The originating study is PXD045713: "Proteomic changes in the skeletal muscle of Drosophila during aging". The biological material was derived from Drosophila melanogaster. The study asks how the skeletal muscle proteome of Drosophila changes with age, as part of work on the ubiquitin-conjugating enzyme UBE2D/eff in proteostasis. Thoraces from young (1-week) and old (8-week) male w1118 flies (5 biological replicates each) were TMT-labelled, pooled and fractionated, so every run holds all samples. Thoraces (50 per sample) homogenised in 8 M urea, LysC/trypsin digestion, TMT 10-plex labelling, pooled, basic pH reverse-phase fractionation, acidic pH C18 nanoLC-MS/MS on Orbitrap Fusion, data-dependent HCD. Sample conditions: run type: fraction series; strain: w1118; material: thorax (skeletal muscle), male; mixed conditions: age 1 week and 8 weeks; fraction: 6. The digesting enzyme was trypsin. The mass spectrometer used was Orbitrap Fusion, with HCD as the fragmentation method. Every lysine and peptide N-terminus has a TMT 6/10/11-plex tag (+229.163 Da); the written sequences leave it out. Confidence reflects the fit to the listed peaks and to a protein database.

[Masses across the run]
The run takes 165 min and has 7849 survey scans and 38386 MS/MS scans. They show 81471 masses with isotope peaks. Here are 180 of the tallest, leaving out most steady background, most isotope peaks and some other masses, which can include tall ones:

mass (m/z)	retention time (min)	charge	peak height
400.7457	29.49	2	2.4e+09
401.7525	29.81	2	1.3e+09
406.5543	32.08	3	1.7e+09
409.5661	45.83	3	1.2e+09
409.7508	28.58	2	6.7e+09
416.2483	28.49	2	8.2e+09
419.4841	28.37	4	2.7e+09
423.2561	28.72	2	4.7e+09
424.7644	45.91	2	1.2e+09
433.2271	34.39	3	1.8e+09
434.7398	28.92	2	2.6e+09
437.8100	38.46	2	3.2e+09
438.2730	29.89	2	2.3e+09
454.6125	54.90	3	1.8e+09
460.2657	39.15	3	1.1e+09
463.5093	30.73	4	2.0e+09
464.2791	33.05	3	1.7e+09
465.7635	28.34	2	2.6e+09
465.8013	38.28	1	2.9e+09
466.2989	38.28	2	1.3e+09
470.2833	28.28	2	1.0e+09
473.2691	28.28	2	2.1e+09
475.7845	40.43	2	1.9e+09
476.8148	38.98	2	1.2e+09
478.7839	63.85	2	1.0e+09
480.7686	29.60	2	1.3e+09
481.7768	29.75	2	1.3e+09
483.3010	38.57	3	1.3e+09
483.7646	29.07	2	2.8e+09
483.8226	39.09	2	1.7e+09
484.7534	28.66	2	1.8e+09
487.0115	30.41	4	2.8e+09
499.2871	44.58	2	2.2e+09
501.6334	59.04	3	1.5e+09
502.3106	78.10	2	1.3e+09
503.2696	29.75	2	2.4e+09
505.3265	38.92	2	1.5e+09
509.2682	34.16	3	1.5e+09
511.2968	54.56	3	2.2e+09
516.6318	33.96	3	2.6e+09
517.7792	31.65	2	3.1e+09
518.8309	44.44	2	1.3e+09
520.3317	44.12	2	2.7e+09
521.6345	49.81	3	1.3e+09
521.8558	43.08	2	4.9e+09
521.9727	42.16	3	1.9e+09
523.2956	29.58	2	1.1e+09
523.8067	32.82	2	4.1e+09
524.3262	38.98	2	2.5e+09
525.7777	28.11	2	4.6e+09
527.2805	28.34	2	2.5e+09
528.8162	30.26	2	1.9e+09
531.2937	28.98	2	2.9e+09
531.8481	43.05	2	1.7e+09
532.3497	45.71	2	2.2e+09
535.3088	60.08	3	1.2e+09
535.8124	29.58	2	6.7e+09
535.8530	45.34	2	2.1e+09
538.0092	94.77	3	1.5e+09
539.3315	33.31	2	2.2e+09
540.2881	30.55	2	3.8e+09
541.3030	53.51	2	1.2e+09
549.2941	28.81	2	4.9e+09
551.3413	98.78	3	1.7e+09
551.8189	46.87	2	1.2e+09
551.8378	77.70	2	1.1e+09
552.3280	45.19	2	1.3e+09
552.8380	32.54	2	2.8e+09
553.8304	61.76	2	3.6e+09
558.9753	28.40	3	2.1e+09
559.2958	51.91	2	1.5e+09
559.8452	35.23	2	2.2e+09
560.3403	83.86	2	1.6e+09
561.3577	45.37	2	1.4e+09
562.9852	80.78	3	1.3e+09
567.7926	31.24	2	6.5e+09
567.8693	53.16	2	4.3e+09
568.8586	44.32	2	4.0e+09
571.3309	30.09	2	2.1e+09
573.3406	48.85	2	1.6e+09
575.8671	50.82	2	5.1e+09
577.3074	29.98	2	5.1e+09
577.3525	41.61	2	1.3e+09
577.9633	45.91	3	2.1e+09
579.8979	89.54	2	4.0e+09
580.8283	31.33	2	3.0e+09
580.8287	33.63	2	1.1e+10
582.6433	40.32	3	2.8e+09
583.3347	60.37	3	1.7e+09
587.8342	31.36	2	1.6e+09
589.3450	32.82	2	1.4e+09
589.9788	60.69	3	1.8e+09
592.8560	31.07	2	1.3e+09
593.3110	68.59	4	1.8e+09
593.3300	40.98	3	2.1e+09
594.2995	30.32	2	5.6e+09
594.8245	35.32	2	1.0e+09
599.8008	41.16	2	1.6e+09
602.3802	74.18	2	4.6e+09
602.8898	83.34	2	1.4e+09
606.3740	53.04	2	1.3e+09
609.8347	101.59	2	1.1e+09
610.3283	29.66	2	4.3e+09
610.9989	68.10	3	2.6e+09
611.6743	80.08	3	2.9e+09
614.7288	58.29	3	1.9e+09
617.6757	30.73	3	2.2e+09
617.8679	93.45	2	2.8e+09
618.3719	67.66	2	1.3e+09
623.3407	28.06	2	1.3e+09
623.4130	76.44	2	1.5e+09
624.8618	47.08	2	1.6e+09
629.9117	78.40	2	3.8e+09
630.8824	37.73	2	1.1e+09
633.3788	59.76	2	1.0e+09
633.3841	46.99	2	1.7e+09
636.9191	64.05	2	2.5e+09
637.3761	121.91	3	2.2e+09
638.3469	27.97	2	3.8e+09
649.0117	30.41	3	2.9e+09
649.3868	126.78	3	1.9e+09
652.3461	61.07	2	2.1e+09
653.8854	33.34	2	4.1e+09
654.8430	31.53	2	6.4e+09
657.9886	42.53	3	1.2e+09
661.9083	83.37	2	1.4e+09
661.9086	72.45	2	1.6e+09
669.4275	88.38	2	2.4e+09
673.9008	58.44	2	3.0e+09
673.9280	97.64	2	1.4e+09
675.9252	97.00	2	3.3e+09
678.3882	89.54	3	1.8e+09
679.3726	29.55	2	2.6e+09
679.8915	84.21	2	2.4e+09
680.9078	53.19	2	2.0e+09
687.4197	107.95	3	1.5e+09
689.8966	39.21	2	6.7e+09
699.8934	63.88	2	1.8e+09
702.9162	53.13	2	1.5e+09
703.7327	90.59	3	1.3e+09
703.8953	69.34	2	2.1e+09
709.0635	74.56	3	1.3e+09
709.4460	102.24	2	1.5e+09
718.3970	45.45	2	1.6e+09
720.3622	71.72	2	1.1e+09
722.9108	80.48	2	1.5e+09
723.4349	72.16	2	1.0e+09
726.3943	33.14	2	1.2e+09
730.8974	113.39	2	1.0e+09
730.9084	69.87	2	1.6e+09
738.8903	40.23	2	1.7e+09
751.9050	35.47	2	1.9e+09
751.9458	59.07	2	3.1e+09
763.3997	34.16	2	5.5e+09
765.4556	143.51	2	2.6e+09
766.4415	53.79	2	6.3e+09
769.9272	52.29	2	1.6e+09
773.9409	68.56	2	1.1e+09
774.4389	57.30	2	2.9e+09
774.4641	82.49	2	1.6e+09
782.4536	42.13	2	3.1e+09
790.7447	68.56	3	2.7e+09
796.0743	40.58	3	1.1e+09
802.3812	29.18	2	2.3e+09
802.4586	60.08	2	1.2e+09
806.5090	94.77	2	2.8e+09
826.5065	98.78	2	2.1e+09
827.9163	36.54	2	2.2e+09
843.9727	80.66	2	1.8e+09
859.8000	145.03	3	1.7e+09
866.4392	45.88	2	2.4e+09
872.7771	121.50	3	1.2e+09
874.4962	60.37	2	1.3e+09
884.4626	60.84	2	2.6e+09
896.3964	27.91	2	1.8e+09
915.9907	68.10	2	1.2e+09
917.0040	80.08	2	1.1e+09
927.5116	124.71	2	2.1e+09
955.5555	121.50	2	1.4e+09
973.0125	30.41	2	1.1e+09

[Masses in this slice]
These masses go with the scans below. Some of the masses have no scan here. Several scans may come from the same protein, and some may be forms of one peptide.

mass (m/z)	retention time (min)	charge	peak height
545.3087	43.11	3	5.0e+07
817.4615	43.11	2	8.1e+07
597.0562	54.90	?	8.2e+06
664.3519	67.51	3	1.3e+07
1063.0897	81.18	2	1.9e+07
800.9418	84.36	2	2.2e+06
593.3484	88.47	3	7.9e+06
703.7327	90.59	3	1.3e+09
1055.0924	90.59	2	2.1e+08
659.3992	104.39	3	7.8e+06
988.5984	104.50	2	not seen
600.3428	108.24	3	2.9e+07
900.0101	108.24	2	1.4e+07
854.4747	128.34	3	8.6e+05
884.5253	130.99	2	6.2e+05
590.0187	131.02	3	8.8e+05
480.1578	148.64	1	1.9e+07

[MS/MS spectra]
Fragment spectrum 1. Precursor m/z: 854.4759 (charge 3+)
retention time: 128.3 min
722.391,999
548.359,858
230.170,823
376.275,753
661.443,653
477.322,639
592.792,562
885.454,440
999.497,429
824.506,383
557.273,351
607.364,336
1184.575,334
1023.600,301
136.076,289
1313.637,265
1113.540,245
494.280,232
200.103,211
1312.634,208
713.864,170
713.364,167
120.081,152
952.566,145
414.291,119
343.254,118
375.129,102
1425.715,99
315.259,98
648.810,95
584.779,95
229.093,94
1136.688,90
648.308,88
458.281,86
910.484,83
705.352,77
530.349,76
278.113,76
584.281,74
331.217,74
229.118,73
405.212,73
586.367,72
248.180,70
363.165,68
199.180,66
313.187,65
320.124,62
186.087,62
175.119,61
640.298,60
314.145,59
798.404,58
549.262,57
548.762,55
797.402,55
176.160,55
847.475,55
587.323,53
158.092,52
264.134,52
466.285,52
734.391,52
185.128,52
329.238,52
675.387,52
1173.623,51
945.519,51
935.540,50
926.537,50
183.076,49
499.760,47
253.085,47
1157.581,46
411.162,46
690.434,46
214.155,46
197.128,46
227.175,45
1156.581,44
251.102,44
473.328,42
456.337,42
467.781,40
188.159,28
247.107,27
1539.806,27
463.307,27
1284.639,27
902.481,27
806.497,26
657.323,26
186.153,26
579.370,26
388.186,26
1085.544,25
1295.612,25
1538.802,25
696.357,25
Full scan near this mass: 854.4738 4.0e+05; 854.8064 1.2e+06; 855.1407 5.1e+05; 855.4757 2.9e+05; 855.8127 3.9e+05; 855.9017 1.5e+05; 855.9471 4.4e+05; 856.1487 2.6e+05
Annotated peaks: Y immonium = 136.076, internal NA-28 = 158.092, internal IA = 185.128, internal NA = 186.087, internal LI-28 = 199.180, internal AQ = 200.103, internal LI = 227.175, internal NN = 229.093, internal ID = 229.118, cleaved tag = 230.170, internal YN = 278.113, internal AQL = 313.187, internal NAQ = 314.145, b1 = 331.217, internal AQY = 363.165, y1 = 376.275, internal QYL = 405.212, a2 = 466.285, y6-18^2 = 467.781, y2 = 477.322, b2 = 494.280, y3-18 = 530.349, y3 = 548.359, a3 = 579.370, b3 = 607.364, y4 = 661.443, b4 = 722.391, y5-18 = 806.497, y5 = 824.506, b5 = 885.454, y6-17 = 935.540, y6 = 952.566, b6 = 999.497, y7 = 1023.600, a7 = 1085.544, b7 = 1113.540, y8 = 1136.688, a8 = 1156.581, a8+i = 1157.581, b8 = 1184.575, a9 = 1284.639, b9-17 = 1295.612, b9 = 1312.634, b9+i = 1313.637, b10 = 1425.715, b11 = 1538.802, b11+i = 1539.806
Peptide: TYIDYNNAQLIAQYLATK
Confidence: 0.99
Also possible: none

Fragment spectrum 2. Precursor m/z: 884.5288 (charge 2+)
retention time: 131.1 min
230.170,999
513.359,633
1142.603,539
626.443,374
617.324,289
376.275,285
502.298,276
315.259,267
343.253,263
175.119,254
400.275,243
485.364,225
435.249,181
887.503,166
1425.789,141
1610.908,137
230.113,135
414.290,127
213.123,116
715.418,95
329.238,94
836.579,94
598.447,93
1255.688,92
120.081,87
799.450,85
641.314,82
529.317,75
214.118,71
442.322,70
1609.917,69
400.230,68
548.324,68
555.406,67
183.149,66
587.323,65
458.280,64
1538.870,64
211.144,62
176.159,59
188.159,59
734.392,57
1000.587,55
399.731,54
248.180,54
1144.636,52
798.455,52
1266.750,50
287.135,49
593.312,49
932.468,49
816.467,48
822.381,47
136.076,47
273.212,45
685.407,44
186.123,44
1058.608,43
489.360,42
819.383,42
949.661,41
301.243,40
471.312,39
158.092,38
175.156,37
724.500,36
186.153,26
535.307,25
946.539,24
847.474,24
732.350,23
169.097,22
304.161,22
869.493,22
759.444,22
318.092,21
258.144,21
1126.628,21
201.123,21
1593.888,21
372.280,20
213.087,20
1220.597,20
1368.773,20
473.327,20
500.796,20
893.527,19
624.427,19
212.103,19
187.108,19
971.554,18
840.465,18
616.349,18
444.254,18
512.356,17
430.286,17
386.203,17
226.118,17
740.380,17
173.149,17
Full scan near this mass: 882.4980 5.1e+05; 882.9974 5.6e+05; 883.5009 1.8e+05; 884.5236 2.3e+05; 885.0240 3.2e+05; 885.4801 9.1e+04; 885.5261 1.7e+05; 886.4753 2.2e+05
Annotated peaks: y1-17 = 158.092, y1 = 175.119, internal IP-28 = 183.149, internal IS = 201.123, internal IP = 211.144, cleaved tag = 230.170, y2-17 = 287.135, y2 = 304.161, a1 = 315.259, internal SDD = 318.092, b1 = 343.253, a2 = 372.280, y3-17 = 386.203, b2 = 400.275, a3 = 485.364, y4 = 502.298, b3 = 513.359, a4 = 598.447, y5 = 617.324, b4 = 626.443, internal PLISDD = 641.314, y6 = 732.350, y7 = 819.383, b6 = 836.579, y8 = 932.468, b7 = 949.661, y10 = 1142.603, y11 = 1255.688, b10 = 1266.750, y12 = 1368.773, y13 = 1425.789
Peptide: IGLIPLISDDVVER
Confidence: 0.99
Also possible: none

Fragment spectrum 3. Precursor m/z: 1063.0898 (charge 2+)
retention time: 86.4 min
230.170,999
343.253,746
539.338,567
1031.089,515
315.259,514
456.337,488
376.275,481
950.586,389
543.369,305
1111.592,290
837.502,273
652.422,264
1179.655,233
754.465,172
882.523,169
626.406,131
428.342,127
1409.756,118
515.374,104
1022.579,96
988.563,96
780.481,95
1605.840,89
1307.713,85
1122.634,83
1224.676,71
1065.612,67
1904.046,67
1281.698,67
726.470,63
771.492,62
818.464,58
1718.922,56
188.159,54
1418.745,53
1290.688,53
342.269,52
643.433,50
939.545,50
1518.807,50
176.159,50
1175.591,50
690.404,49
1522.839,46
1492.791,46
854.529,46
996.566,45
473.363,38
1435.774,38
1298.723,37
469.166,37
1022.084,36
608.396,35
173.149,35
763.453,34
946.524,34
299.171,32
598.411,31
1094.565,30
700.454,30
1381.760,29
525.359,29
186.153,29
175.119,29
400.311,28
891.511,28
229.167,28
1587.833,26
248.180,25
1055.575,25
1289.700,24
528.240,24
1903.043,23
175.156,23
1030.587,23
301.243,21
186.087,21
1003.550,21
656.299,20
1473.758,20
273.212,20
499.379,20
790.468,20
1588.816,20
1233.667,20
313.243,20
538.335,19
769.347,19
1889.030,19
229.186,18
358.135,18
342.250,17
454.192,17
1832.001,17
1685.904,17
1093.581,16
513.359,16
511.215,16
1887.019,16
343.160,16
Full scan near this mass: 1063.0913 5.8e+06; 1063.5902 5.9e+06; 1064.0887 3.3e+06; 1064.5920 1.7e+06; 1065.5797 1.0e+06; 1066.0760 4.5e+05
Annotated peaks: internal QG = 186.087, cleaved tag = 230.170, internal LGQ = 299.171, a1 = 315.259, internal GGDL = 343.160, b1 = 343.253, internal QGGD = 358.135, y1 = 376.275, a2 = 428.342, b2 = 456.337, a3 = 515.374, b3-18 = 525.359, y2 = 539.338, b3 = 543.369, b4-64 = 626.406, y3 = 652.422, b4 = 690.404, b5-64 = 754.465, y4-17 = 763.453, y4 = 780.481, a5 = 790.468, b5 = 818.464, y5 = 837.502, b6-64 = 882.523, b7-64 = 939.545, b6 = 946.524, y6 = 950.586, b8-64 = 996.566, b7 = 1003.550, precursor-64^2 = 1031.089, y7 = 1065.612, b9-64 = 1111.592, y8 = 1122.634, b9 = 1175.591, y9 = 1179.655, b10-64 = 1224.676, b11-64 = 1281.698, y10-18 = 1289.700, y10-17 = 1290.688, y10 = 1307.713, b12-64 = 1409.756, y11-17 = 1418.745, y11 = 1435.774, b12 = 1473.758, y12-64 = 1518.807, b13-64 = 1522.839, y13-64 = 1605.840, b14-64 = 1685.904, y14-64 = 1718.922
Peptide: IISM[+15.9949]QQGGDLGQIYK
Confidence: 0.99
Also possible: none

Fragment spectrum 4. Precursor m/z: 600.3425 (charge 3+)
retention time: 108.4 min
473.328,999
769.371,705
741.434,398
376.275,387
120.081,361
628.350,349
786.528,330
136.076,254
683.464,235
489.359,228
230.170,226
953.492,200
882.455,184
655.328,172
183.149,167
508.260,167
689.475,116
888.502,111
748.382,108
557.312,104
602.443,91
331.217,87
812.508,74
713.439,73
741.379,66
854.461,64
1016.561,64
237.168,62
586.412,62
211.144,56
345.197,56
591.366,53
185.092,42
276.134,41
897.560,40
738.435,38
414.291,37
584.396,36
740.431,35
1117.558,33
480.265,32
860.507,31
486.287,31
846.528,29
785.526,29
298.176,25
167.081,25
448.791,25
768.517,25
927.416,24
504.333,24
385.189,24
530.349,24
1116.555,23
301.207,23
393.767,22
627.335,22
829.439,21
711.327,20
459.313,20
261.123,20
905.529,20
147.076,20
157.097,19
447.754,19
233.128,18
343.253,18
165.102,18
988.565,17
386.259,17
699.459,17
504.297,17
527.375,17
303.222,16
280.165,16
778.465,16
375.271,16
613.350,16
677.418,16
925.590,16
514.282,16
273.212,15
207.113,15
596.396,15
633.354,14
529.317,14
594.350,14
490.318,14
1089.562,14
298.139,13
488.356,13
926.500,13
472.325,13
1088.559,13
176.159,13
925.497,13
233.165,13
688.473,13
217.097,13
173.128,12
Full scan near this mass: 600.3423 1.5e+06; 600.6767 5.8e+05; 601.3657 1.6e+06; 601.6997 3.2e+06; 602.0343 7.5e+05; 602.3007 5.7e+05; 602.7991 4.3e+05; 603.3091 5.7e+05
Annotated peaks: F immonium = 120.081, Y immonium = 136.076, internal PL-28 = 183.149, internal PL = 211.144, cleaved tag = 230.170, internal YP-28 = 233.128, y2^2 = 237.168, internal YP = 261.123, b1 = 345.197, y1 = 376.275, y2 = 473.328, a2 = 480.265, b2 = 508.260, y3 = 586.412, a3 = 627.335, b3 = 655.328, y4 = 683.464, a4 = 741.379, b4 = 769.371, y5 = 846.528, a5 = 854.461, b5 = 882.455, a6 = 925.497, a6+i = 926.500, b6 = 953.492, a7 = 1088.559, a7+i = 1089.562, b7 = 1116.555
Peptide: DYFNIAYPLPK
Confidence: 0.99
Also possible: none

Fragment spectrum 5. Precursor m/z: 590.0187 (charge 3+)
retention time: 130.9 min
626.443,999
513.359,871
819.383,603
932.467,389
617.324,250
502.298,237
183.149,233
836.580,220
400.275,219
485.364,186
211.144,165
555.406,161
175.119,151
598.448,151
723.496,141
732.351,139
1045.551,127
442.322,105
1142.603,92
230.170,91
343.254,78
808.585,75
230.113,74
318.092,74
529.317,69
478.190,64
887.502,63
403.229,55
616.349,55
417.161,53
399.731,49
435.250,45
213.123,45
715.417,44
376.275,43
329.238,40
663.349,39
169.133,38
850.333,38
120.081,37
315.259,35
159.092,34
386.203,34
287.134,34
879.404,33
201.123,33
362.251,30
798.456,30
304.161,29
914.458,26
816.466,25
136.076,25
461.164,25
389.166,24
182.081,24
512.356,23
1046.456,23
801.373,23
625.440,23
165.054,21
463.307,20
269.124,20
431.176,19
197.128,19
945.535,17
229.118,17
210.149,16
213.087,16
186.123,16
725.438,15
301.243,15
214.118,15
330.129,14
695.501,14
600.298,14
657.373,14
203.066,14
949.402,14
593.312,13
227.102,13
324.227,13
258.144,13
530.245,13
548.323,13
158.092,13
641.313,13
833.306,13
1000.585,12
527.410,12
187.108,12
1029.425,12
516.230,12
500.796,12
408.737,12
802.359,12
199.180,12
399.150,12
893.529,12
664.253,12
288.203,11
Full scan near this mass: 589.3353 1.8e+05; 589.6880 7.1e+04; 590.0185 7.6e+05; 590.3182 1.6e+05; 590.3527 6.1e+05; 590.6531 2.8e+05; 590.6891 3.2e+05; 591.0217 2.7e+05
The same neutral mass as scan 2, in a different charge state and at about the same time. Recurring here: that scan's y1, y2, y4, y5, y6, y7, y8 and y10.
Annotated peaks: y1-17 = 158.092, y1 = 175.119, internal IP-28 = 183.149, internal IS = 201.123, internal SD = 203.066, internal IP = 211.144, internal VE = 229.118, cleaved tag = 230.170, y2-17 = 287.134, y2 = 304.161, a1 = 315.259, internal SDD = 318.092, internal LIP = 324.227, internal DDV = 330.129, b1 = 343.254, y3-17 = 386.203, b2 = 400.275, y3 = 403.229, internal SDDV = 417.161, internal ISDD = 431.176, a3 = 485.364, y4 = 502.298, b3 = 513.359, a4 = 598.448, y5-17 = 600.298, y5 = 617.324, b4 = 626.443, internal PLISDD = 641.313, a5 = 695.501, b5 = 723.496, y6 = 732.351, y7-18 = 801.373, y7-17 = 802.359, a6 = 808.585, y7 = 819.383, b6 = 836.580, y8-18 = 914.458, y8 = 932.467, y9 = 1045.551, y10 = 1142.603
Peptide: IGLIPLISDDVVER
Confidence: 0.99
Also possible: none

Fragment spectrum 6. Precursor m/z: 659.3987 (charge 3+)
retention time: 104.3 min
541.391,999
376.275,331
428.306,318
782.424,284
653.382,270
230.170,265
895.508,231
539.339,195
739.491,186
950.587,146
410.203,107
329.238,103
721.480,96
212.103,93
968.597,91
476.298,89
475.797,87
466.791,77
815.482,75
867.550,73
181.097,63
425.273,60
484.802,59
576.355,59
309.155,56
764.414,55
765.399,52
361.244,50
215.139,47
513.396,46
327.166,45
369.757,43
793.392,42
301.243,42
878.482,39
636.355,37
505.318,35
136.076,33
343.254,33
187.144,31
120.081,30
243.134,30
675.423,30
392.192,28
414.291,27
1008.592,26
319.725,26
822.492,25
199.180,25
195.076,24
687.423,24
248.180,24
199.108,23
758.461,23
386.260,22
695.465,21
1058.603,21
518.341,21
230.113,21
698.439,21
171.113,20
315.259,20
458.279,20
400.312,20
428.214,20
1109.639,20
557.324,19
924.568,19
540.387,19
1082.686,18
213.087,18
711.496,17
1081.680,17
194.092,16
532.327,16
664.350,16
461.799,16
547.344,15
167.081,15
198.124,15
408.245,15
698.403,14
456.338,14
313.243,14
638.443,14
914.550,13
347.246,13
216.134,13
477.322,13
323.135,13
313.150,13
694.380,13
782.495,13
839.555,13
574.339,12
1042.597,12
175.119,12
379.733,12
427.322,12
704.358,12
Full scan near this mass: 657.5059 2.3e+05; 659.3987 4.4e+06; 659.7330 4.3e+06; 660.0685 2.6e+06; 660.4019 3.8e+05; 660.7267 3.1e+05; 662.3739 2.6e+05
Annotated peaks: Y immonium = 136.076, internal PT-28 = 171.113, internal PT-18 = 181.097, internal TI-28 = 187.144, internal PT = 199.108, internal TQ-18 = 212.103, internal TI = 215.139, internal TQ = 230.113, cleaved tag = 230.170, internal IE = 243.134, a1 = 301.243, internal PTQ-18 = 309.155, internal PTQ = 327.166, b1 = 329.238, y1 = 376.275, a2 = 400.312, internal PTQT = 428.214, b2 = 428.306, a3 = 513.396, y2 = 539.339, b3 = 541.391, y3-17 = 636.355, b4 = 638.443, y3 = 653.382, a5 = 711.496, b5-18 = 721.480, b5 = 739.491, y4-18 = 764.414, y4-17 = 765.399, y4 = 782.424, a6 = 839.555, b6 = 867.550, y5-17 = 878.482, y5 = 895.508, b7-18 = 950.587, b7 = 968.597, y6 = 1008.592, b8 = 1081.680, b8+i = 1082.686, y7 = 1109.639
Peptide: VVIPTQTIIENYK
Confidence: 0.99
Also possible: none

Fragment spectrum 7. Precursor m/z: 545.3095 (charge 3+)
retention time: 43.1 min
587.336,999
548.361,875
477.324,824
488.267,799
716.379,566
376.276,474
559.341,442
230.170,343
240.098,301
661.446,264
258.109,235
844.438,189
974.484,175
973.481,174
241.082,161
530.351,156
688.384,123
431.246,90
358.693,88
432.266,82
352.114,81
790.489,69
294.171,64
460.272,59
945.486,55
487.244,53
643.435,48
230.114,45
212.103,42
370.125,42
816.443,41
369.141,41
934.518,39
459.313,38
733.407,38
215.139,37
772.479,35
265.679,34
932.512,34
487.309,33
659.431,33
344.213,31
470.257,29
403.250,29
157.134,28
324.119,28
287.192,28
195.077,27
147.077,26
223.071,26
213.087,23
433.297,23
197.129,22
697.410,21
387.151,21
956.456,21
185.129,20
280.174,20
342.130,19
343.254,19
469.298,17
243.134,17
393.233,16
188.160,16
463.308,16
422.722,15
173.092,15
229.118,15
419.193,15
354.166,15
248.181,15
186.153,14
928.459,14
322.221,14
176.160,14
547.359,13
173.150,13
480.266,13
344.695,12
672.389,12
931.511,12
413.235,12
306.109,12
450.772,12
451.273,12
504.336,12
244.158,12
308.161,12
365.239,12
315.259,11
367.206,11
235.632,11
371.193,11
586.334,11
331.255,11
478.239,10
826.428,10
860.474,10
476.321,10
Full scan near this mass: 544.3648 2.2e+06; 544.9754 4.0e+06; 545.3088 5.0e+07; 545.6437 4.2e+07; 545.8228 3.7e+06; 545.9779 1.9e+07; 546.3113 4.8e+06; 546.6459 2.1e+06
Annotated peaks: internal LA-28 = 157.134, internal AT = 173.092, internal LA = 185.129, internal EL-28 = 215.139, internal VE = 229.118, internal EQ-28 = 230.114, cleaved tag = 230.170, internal EQ-18 = 240.098, internal EL = 243.134, internal EQ = 258.109, y3-18^2 = 265.679, b1 = 287.192, y4-18^2 = 322.221, b2 = 344.213, internal EQE-18 = 369.141, internal QEL = 371.193, y1 = 376.276, internal EQE = 387.151, a3 = 403.250, b3-18 = 413.235, b3 = 431.246, y6-18^2 = 450.772, y6-18^2+i = 451.273, y2-18 = 459.313, a4 = 460.272, b4-18 = 470.257, y2 = 477.324, b4 = 488.267, y3-18 = 530.351, y3 = 548.361, a5 = 559.341, b5 = 587.336, y4-18 = 643.435, y4 = 661.446, a6 = 688.384, b6 = 716.379, y5-18 = 772.479, y5 = 790.489, a7 = 816.443, b7-18 = 826.428, b7 = 844.438, a8 = 945.486, b8-17 = 956.456, b8 = 973.481, b8+i = 974.484
Peptide: GGSGVEQELATK
Confidence: 0.99
Also possible: none

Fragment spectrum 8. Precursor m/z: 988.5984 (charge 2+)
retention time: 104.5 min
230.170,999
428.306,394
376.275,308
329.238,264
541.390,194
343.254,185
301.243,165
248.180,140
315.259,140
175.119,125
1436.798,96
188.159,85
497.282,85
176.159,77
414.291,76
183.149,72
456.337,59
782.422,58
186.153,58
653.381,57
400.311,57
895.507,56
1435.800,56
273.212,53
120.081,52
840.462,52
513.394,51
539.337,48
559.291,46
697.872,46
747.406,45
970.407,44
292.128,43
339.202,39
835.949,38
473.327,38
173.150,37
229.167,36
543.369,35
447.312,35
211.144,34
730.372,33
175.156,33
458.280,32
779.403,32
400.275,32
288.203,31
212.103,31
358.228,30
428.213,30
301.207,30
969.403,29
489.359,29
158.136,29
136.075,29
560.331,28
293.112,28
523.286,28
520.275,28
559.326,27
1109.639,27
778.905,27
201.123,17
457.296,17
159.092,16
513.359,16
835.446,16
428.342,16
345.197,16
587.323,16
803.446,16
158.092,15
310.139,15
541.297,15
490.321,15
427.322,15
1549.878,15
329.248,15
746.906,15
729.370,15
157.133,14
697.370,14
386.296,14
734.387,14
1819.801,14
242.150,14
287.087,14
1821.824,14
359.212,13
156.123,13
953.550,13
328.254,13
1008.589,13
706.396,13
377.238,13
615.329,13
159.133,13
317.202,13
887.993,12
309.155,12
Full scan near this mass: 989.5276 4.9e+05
Same neutral mass as scan 6, at another charge and at about the same time. The peaks in common include scan 6's b3, y1, y2, y3, y4, y5, y6 and y7.
Annotated peaks: Y immonium = 136.075, cleaved tag = 230.170, a1 = 301.243, b1 = 329.238, y1 = 376.275, a2 = 400.311, internal PTQT = 428.213, b2 = 428.306, a3 = 513.394, y2 = 539.337, internal PTQTI = 541.297, b3 = 541.390, y3 = 653.381, y4 = 782.422, y5 = 895.507, y6 = 1008.589, y7 = 1109.639, y10 = 1435.800, y10+i = 1436.798
Peptide: VVIPTQTIIENYK
Confidence: 0.99
Also possible: none

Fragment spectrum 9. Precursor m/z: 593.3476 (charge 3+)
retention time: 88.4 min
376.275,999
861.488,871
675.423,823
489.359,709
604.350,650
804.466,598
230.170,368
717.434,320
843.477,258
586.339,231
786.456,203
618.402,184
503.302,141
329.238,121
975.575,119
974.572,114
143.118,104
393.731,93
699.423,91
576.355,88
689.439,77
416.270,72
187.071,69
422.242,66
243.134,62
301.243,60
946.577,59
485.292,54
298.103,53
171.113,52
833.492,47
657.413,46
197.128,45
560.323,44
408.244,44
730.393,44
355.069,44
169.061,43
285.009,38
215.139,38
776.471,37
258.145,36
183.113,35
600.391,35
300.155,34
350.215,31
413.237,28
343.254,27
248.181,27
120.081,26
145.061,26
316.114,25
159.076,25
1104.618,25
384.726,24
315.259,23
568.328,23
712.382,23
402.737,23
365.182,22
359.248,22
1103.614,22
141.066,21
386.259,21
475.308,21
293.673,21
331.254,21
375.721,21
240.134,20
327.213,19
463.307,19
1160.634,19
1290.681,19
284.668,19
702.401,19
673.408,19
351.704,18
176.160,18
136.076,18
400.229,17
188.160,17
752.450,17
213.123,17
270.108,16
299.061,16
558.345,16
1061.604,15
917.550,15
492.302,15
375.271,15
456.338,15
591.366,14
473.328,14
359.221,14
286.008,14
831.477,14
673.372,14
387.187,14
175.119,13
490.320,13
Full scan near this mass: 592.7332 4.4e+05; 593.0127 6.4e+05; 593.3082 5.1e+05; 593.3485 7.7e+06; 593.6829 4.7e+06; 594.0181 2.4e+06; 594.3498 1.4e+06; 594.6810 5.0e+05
Annotated peaks: internal GL-28 = 143.118, internal SG = 145.061, internal EG-28 = 159.076, internal EG-18 = 169.061, internal GL = 171.113, internal EG = 187.071, internal TL-18 = 197.128, internal TL = 215.139, cleaved tag = 230.170, internal LSG-18 = 240.134, internal LE = 243.134, internal LSG = 258.145, internal EGE-18 = 298.103, internal GLE = 300.155, a1 = 301.243, internal EGE = 316.114, b1 = 329.238, y1-17 = 359.248, y1 = 376.275, internal SGLE = 387.187, y5-18^2 = 393.731, y5^2 = 402.737, b2 = 416.270, a3 = 475.308, b3-18 = 485.292, y2 = 489.359, b3 = 503.302, a4 = 576.355, b4-18 = 586.339, y3-18 = 600.391, b4 = 604.350, y3 = 618.402, y4-18 = 657.413, y11-17^2 = 673.372, y4 = 675.423, a5 = 689.439, b5-18 = 699.423, b5 = 717.434, a6 = 776.471, b6-18 = 786.456, b6 = 804.466, a7 = 833.492, b7-18 = 843.477, b7 = 861.488, y6 = 917.550, a8 = 946.577, b8 = 974.572, b8+i = 975.575, y8 = 1061.604, b9 = 1103.614, b9+i = 1104.618, b10 = 1160.634
Peptide: VSSTLSGLEGELK
Confidence: 0.99
Also possible: none

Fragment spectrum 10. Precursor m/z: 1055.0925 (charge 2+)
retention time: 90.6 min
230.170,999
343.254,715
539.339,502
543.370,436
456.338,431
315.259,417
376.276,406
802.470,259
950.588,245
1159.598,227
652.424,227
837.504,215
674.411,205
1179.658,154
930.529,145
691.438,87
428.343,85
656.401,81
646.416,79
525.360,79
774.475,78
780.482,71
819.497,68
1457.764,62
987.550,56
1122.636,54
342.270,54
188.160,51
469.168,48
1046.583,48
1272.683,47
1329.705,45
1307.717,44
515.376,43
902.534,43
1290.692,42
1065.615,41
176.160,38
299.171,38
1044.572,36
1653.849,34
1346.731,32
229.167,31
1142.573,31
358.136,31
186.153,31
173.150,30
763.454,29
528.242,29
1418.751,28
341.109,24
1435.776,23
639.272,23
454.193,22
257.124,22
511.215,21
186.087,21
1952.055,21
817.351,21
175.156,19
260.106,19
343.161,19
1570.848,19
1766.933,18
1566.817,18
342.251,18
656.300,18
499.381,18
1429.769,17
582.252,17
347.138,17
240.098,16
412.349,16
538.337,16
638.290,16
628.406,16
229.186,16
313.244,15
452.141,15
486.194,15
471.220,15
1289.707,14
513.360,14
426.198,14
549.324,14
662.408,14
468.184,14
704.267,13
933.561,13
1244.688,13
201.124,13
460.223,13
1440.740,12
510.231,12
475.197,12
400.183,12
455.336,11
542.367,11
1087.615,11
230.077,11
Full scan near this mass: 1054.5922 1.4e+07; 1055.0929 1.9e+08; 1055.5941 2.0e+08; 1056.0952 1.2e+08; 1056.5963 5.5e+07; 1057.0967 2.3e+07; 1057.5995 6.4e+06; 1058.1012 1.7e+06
Relative to scan 3, this peptide measures about 15.99 Da lighter. The peaks in common include scan 3's y4, y5, y6, y7, y8, y9, y10 and y11. Shifted by that mass: that scan's b4 to 674.411, b5 to 802.470, b6 to 930.529, b7 to 987.550, b9 to 1159.598.
Annotated peaks: internal QG = 186.087, internal IS = 201.124, internal GGD = 230.077, cleaved tag = 230.170, internal QQ = 257.124, internal MQ = 260.106, internal LGQ = 299.171, a1 = 315.259, internal GGDL = 343.161, b1 = 343.254, internal SMQ = 347.138, internal QGGD = 358.136, y1 = 376.276, a2 = 428.343, b2 = 456.338, internal ISMQ = 460.223, internal SMQQ = 475.197, a3 = 515.376, b3-18 = 525.360, y2 = 539.339, b3 = 543.370, a4 = 646.416, y3 = 652.424, b4-18 = 656.401, b4 = 674.411, y4-17 = 763.454, a5 = 774.475, y4 = 780.482, b5 = 802.470, y5 = 837.504, a6 = 902.534, b6 = 930.529, y6-17 = 933.561, y6 = 950.588, b7 = 987.550, b8 = 1044.572, precursor-17^2 = 1046.583, y7 = 1065.615, y8 = 1122.636, b9-17 = 1142.573, b9 = 1159.598, y9 = 1179.658, a10 = 1244.688, b10 = 1272.683, y10-18 = 1289.707, y10-17 = 1290.692, y10 = 1307.717, b11 = 1329.705, y11-17 = 1418.751, a12 = 1429.769, y11 = 1435.776, b12-17 = 1440.740, b12 = 1457.764, y12 = 1566.817, b13 = 1570.848, y13 = 1653.849, y14 = 1766.933
Peptide: IISMQQGGDLGQIYK
Confidence: 0.99
Also possible: none

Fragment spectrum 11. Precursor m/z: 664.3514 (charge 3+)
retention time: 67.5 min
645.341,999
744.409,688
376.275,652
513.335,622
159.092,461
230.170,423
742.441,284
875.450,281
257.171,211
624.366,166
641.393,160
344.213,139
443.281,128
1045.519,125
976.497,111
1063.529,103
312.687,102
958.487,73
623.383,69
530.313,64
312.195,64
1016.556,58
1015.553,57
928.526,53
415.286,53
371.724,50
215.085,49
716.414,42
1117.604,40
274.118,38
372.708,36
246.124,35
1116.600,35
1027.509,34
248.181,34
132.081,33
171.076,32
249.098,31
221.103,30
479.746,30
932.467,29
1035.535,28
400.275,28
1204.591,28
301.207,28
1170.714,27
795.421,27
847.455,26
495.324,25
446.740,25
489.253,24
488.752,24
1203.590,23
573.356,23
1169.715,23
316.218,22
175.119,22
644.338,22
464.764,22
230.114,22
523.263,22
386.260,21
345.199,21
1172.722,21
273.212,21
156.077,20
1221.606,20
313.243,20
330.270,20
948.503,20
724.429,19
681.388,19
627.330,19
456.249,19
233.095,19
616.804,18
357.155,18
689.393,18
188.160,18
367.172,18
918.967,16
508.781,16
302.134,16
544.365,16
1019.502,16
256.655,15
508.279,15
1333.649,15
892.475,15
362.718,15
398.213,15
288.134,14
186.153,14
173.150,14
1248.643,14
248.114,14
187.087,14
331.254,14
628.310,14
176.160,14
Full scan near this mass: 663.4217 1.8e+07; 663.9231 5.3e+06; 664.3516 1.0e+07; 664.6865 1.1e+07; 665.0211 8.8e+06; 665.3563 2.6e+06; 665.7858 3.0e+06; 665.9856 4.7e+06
Annotated peaks: W immonium = 159.092, internal MT-18 = 215.085, internal TQ = 230.114, cleaved tag = 230.170, internal MT = 233.095, internal SW-28 = 246.124, y2^2 = 257.171, internal SW = 274.118, internal WT = 288.134, internal VSD = 302.134, y3-17^2 = 312.687, a1 = 316.218, b1 = 344.213, y4-18^2 = 362.718, internal TQH = 367.172, y4^2 = 371.724, y1 = 376.275, a2 = 415.286, b2 = 443.281, y5-17^2 = 456.249, y5^2 = 464.764, y2-18 = 495.324, y6^2 = 508.279, y6^2+i = 508.781, y2 = 513.335, b3 = 530.313, y3-18 = 623.383, y3-17 = 624.366, b4-18 = 627.330, b4-17 = 628.310, y3 = 641.393, b4 = 645.341, a5 = 716.414, y4-18 = 724.429, y4 = 742.441, b5 = 744.409, a6 = 847.455, b6 = 875.450, y5 = 928.526, a7 = 948.503, b7-18 = 958.487, b7 = 976.497, y6 = 1015.553, y6+i = 1016.556, a8 = 1035.535, b8-18 = 1045.519, b8 = 1063.529, y7 = 1116.600, y7+i = 1117.604
Peptide: NVSDVMTSWTQHK
Confidence: 0.99
Also possible: none

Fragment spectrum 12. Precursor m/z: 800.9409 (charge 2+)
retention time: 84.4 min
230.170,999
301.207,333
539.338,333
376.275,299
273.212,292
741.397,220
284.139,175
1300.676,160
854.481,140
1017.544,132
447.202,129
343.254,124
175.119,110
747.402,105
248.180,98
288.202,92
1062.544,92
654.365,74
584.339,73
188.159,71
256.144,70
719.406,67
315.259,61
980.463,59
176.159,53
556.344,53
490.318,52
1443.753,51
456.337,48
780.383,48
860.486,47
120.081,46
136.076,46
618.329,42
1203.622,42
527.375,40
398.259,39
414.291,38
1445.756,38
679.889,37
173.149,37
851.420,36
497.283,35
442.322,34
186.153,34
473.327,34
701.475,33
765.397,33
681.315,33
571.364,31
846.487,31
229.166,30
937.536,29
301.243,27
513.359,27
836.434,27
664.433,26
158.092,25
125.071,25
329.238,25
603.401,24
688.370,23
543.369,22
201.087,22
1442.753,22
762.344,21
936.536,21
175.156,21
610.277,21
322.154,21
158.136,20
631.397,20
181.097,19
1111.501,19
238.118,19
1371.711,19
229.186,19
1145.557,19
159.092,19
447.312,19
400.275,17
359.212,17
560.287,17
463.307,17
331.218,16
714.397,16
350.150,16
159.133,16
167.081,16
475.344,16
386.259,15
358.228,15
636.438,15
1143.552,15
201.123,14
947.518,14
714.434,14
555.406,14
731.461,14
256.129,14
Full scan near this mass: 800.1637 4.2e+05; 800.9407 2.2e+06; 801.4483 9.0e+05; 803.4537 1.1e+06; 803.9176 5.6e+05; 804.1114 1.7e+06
Annotated peaks: Y immonium = 136.076, W immonium = 159.092, cleaved tag = 230.170, a1 = 273.212, b1 = 301.207, y1 = 376.275, b2 = 398.259, internal PWY = 447.202, y2 = 539.338, a3 = 556.344, internal PWYI = 560.287, b3 = 584.339, y3 = 654.365, a4 = 719.406, y4 = 741.397, b4 = 747.402, internal PWYISD = 762.344, y5 = 854.481, b5 = 860.486, b6 = 947.518, y6 = 1017.544, b7 = 1062.544, y7 = 1203.622, y8 = 1300.676
Peptide: APWYISDYK
Confidence: 0.99
Also possible: none

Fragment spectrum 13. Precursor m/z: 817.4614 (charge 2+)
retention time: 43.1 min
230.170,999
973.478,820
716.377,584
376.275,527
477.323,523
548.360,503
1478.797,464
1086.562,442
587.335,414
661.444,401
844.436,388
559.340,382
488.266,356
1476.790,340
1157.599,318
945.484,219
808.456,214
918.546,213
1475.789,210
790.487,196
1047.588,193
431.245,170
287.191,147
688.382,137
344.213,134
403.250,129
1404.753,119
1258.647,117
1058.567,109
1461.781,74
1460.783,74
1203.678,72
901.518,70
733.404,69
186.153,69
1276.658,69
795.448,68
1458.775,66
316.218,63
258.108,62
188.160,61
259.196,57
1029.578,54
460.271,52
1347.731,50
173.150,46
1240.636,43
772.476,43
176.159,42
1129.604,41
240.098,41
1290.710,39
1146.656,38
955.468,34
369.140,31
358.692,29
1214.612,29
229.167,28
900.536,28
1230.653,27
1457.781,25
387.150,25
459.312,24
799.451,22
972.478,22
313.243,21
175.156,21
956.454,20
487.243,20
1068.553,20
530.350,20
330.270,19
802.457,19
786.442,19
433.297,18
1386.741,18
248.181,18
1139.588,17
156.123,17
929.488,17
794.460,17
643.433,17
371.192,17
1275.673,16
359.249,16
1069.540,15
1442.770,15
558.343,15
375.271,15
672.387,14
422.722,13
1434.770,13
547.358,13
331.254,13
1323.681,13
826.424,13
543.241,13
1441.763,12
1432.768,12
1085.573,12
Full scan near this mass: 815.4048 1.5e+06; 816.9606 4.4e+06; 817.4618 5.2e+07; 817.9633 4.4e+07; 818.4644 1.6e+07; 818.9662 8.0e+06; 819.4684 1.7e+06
The same neutral mass as scan 7, at another charge and at about the same time. Recurring here: scan 7's b6, b7, b8, y1, y2, y3, y4 and y5.
Annotated peaks: cleaved tag = 230.170, internal EQ-18 = 240.098, internal EQ = 258.108, a1 = 259.196, b1 = 287.191, a2 = 316.218, b2 = 344.213, y1-17 = 359.249, internal EQE-18 = 369.140, internal QEL = 371.192, y1 = 376.275, internal EQE = 387.150, a3 = 403.250, b3 = 431.245, y2-18 = 459.312, a4 = 460.271, y2 = 477.323, b4 = 488.266, y3-18 = 530.350, y3 = 548.360, a5 = 559.340, b5 = 587.335, y4-18 = 643.433, y4 = 661.444, a6 = 688.382, b6 = 716.377, y5-18 = 772.476, y5 = 790.487, precursor-18^2 = 808.456, b7-18 = 826.424, b7 = 844.436, y6-18 = 900.536, y6-17 = 901.518, y6 = 918.546, a8 = 945.484, b8-18 = 955.468, b8-17 = 956.454, b8 = 973.478, y7-18 = 1029.578, y7 = 1047.588, a9 = 1058.567, b9-18 = 1068.553, b9-17 = 1069.540, b9 = 1086.562, a10 = 1129.604, b10-18 = 1139.588, y8 = 1146.656, b10 = 1157.599, y9 = 1203.678, a11 = 1230.653, b11-18 = 1240.636, b11 = 1258.647, y10 = 1290.710, y11 = 1347.731
Peptide: GGSGVEQELATK
Confidence: 0.99
Also possible: none

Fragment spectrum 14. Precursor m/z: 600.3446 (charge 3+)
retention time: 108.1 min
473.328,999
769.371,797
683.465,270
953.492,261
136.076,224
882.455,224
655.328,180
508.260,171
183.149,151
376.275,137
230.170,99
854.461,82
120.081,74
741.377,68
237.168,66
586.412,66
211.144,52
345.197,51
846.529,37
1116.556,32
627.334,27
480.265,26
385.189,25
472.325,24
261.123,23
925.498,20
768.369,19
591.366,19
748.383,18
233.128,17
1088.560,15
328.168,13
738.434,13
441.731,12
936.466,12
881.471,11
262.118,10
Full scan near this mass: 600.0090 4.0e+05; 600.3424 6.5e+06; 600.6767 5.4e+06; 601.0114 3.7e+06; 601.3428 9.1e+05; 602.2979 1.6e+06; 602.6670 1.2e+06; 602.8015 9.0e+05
Same precursor as scan 4 and at about the same time. Recurring here: that scan's b6, b7, y1, y2, y2^2, y3, y4 and y5.
Annotated peaks: F immonium = 120.081, Y immonium = 136.076, internal PL-28 = 183.149, internal PL = 211.144, cleaved tag = 230.170, internal YP-28 = 233.128, y2^2 = 237.168, internal YP = 261.123, internal FN = 262.118, b1 = 345.197, y1 = 376.275, y2 = 473.328, a2 = 480.265, b2 = 508.260, y3 = 586.412, a3 = 627.334, b3 = 655.328, y4 = 683.465, a4 = 741.377, b4 = 769.371, y5 = 846.529, a5 = 854.461, b5 = 882.455, a6 = 925.498, b6-17 = 936.466, b6 = 953.492, a7 = 1088.560, b7 = 1116.556
Peptide: DYFNIAYPLPK
Confidence: 0.99
Also possible: none

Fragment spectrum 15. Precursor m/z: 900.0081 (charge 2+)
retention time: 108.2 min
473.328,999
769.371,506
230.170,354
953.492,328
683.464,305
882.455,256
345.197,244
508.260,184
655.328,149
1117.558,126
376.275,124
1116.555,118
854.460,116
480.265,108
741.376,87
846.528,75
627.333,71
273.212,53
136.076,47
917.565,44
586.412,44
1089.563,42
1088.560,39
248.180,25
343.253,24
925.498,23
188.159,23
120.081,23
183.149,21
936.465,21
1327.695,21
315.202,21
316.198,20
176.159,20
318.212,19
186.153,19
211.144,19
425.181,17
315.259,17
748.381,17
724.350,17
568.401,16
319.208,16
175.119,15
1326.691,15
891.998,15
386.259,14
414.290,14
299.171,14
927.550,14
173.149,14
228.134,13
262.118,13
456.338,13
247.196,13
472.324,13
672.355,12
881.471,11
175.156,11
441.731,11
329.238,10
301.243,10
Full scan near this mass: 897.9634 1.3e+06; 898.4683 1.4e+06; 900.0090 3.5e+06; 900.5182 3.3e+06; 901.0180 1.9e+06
Same neutral mass as scan 4, in a different charge state and at about the same time. Shared peaks include that scan's b5, b6, b7, y1, y2, y3, y4 and y5.
Annotated peaks: F immonium = 120.081, Y immonium = 136.076, internal PL-28 = 183.149, internal PL = 211.144, internal NI = 228.134, cleaved tag = 230.170, internal FN = 262.118, internal NIA = 299.171, b1 = 345.197, y1 = 376.275, internal YFN = 425.181, y2 = 473.328, a2 = 480.265, b2 = 508.260, y3-18 = 568.401, y3 = 586.412, a3 = 627.333, b3 = 655.328, y4 = 683.464, a4 = 741.376, b4 = 769.371, y5 = 846.528, a5 = 854.460, b5 = 882.455, y6 = 917.565, a6 = 925.498, b6-17 = 936.465, b6 = 953.492, a7 = 1088.560, a7+i = 1089.563, b7 = 1116.555, b7+i = 1117.558, b9 = 1326.691, b9+i = 1327.695
Peptide: DYFNIAYPLPK
Confidence: 0.99
Also possible: none

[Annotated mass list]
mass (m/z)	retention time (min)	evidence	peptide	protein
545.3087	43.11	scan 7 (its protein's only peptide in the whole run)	GGSGVEQELATK	Pur-alpha (rests on one peptide)
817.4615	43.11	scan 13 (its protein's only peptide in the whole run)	GGSGVEQELATK	Pur-alpha (rests on one peptide)
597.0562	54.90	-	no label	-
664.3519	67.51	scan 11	NVSDVMTSWTQHK	Psa-RC
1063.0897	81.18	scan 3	IISM[+15.9949]QQGGDLGQIYK	Argk1
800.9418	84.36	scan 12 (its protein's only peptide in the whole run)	APWYISDYK	Ndae1 (rests on one peptide)
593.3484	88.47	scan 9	VSSTLSGLEGELK	Argk1
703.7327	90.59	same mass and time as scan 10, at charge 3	IISMQQGGDLGQIYK	Argk1
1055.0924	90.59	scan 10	IISMQQGGDLGQIYK	Argk1
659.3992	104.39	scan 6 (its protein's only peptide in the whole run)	VVIPTQTIIENYK	Galectin (Q9VEW5) (rests on one peptide)
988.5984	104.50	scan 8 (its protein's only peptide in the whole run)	VVIPTQTIIENYK	Galectin (Q9VEW5) (rests on one peptide)
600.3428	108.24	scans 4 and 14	DYFNIAYPLPK	Psa-RC
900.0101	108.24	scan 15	DYFNIAYPLPK	Psa-RC
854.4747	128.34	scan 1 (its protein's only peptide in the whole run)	TYIDYNNAQLIAQYLATK	Nipped-B (rests on one peptide)
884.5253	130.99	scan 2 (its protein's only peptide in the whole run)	IGLIPLISDDVVER	Polr2C (rests on one peptide)
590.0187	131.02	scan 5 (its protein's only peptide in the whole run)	IGLIPLISDDVVER	Polr2C (rests on one peptide)
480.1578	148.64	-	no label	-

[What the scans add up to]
- Scans 3, 9 and 10: 2 peptides of Arginine kinase 1 (Argk1, P48610). These scans cover residues 152-164 and 230-244 of its 356 residues.
- Scans 4, 11, 14 and 15: 2 peptides of Puromycin-sensitive aminopeptidase (Psa-RC, E8NH92). These scans cover residues 457-467 and 652-664 of its 1075 residues.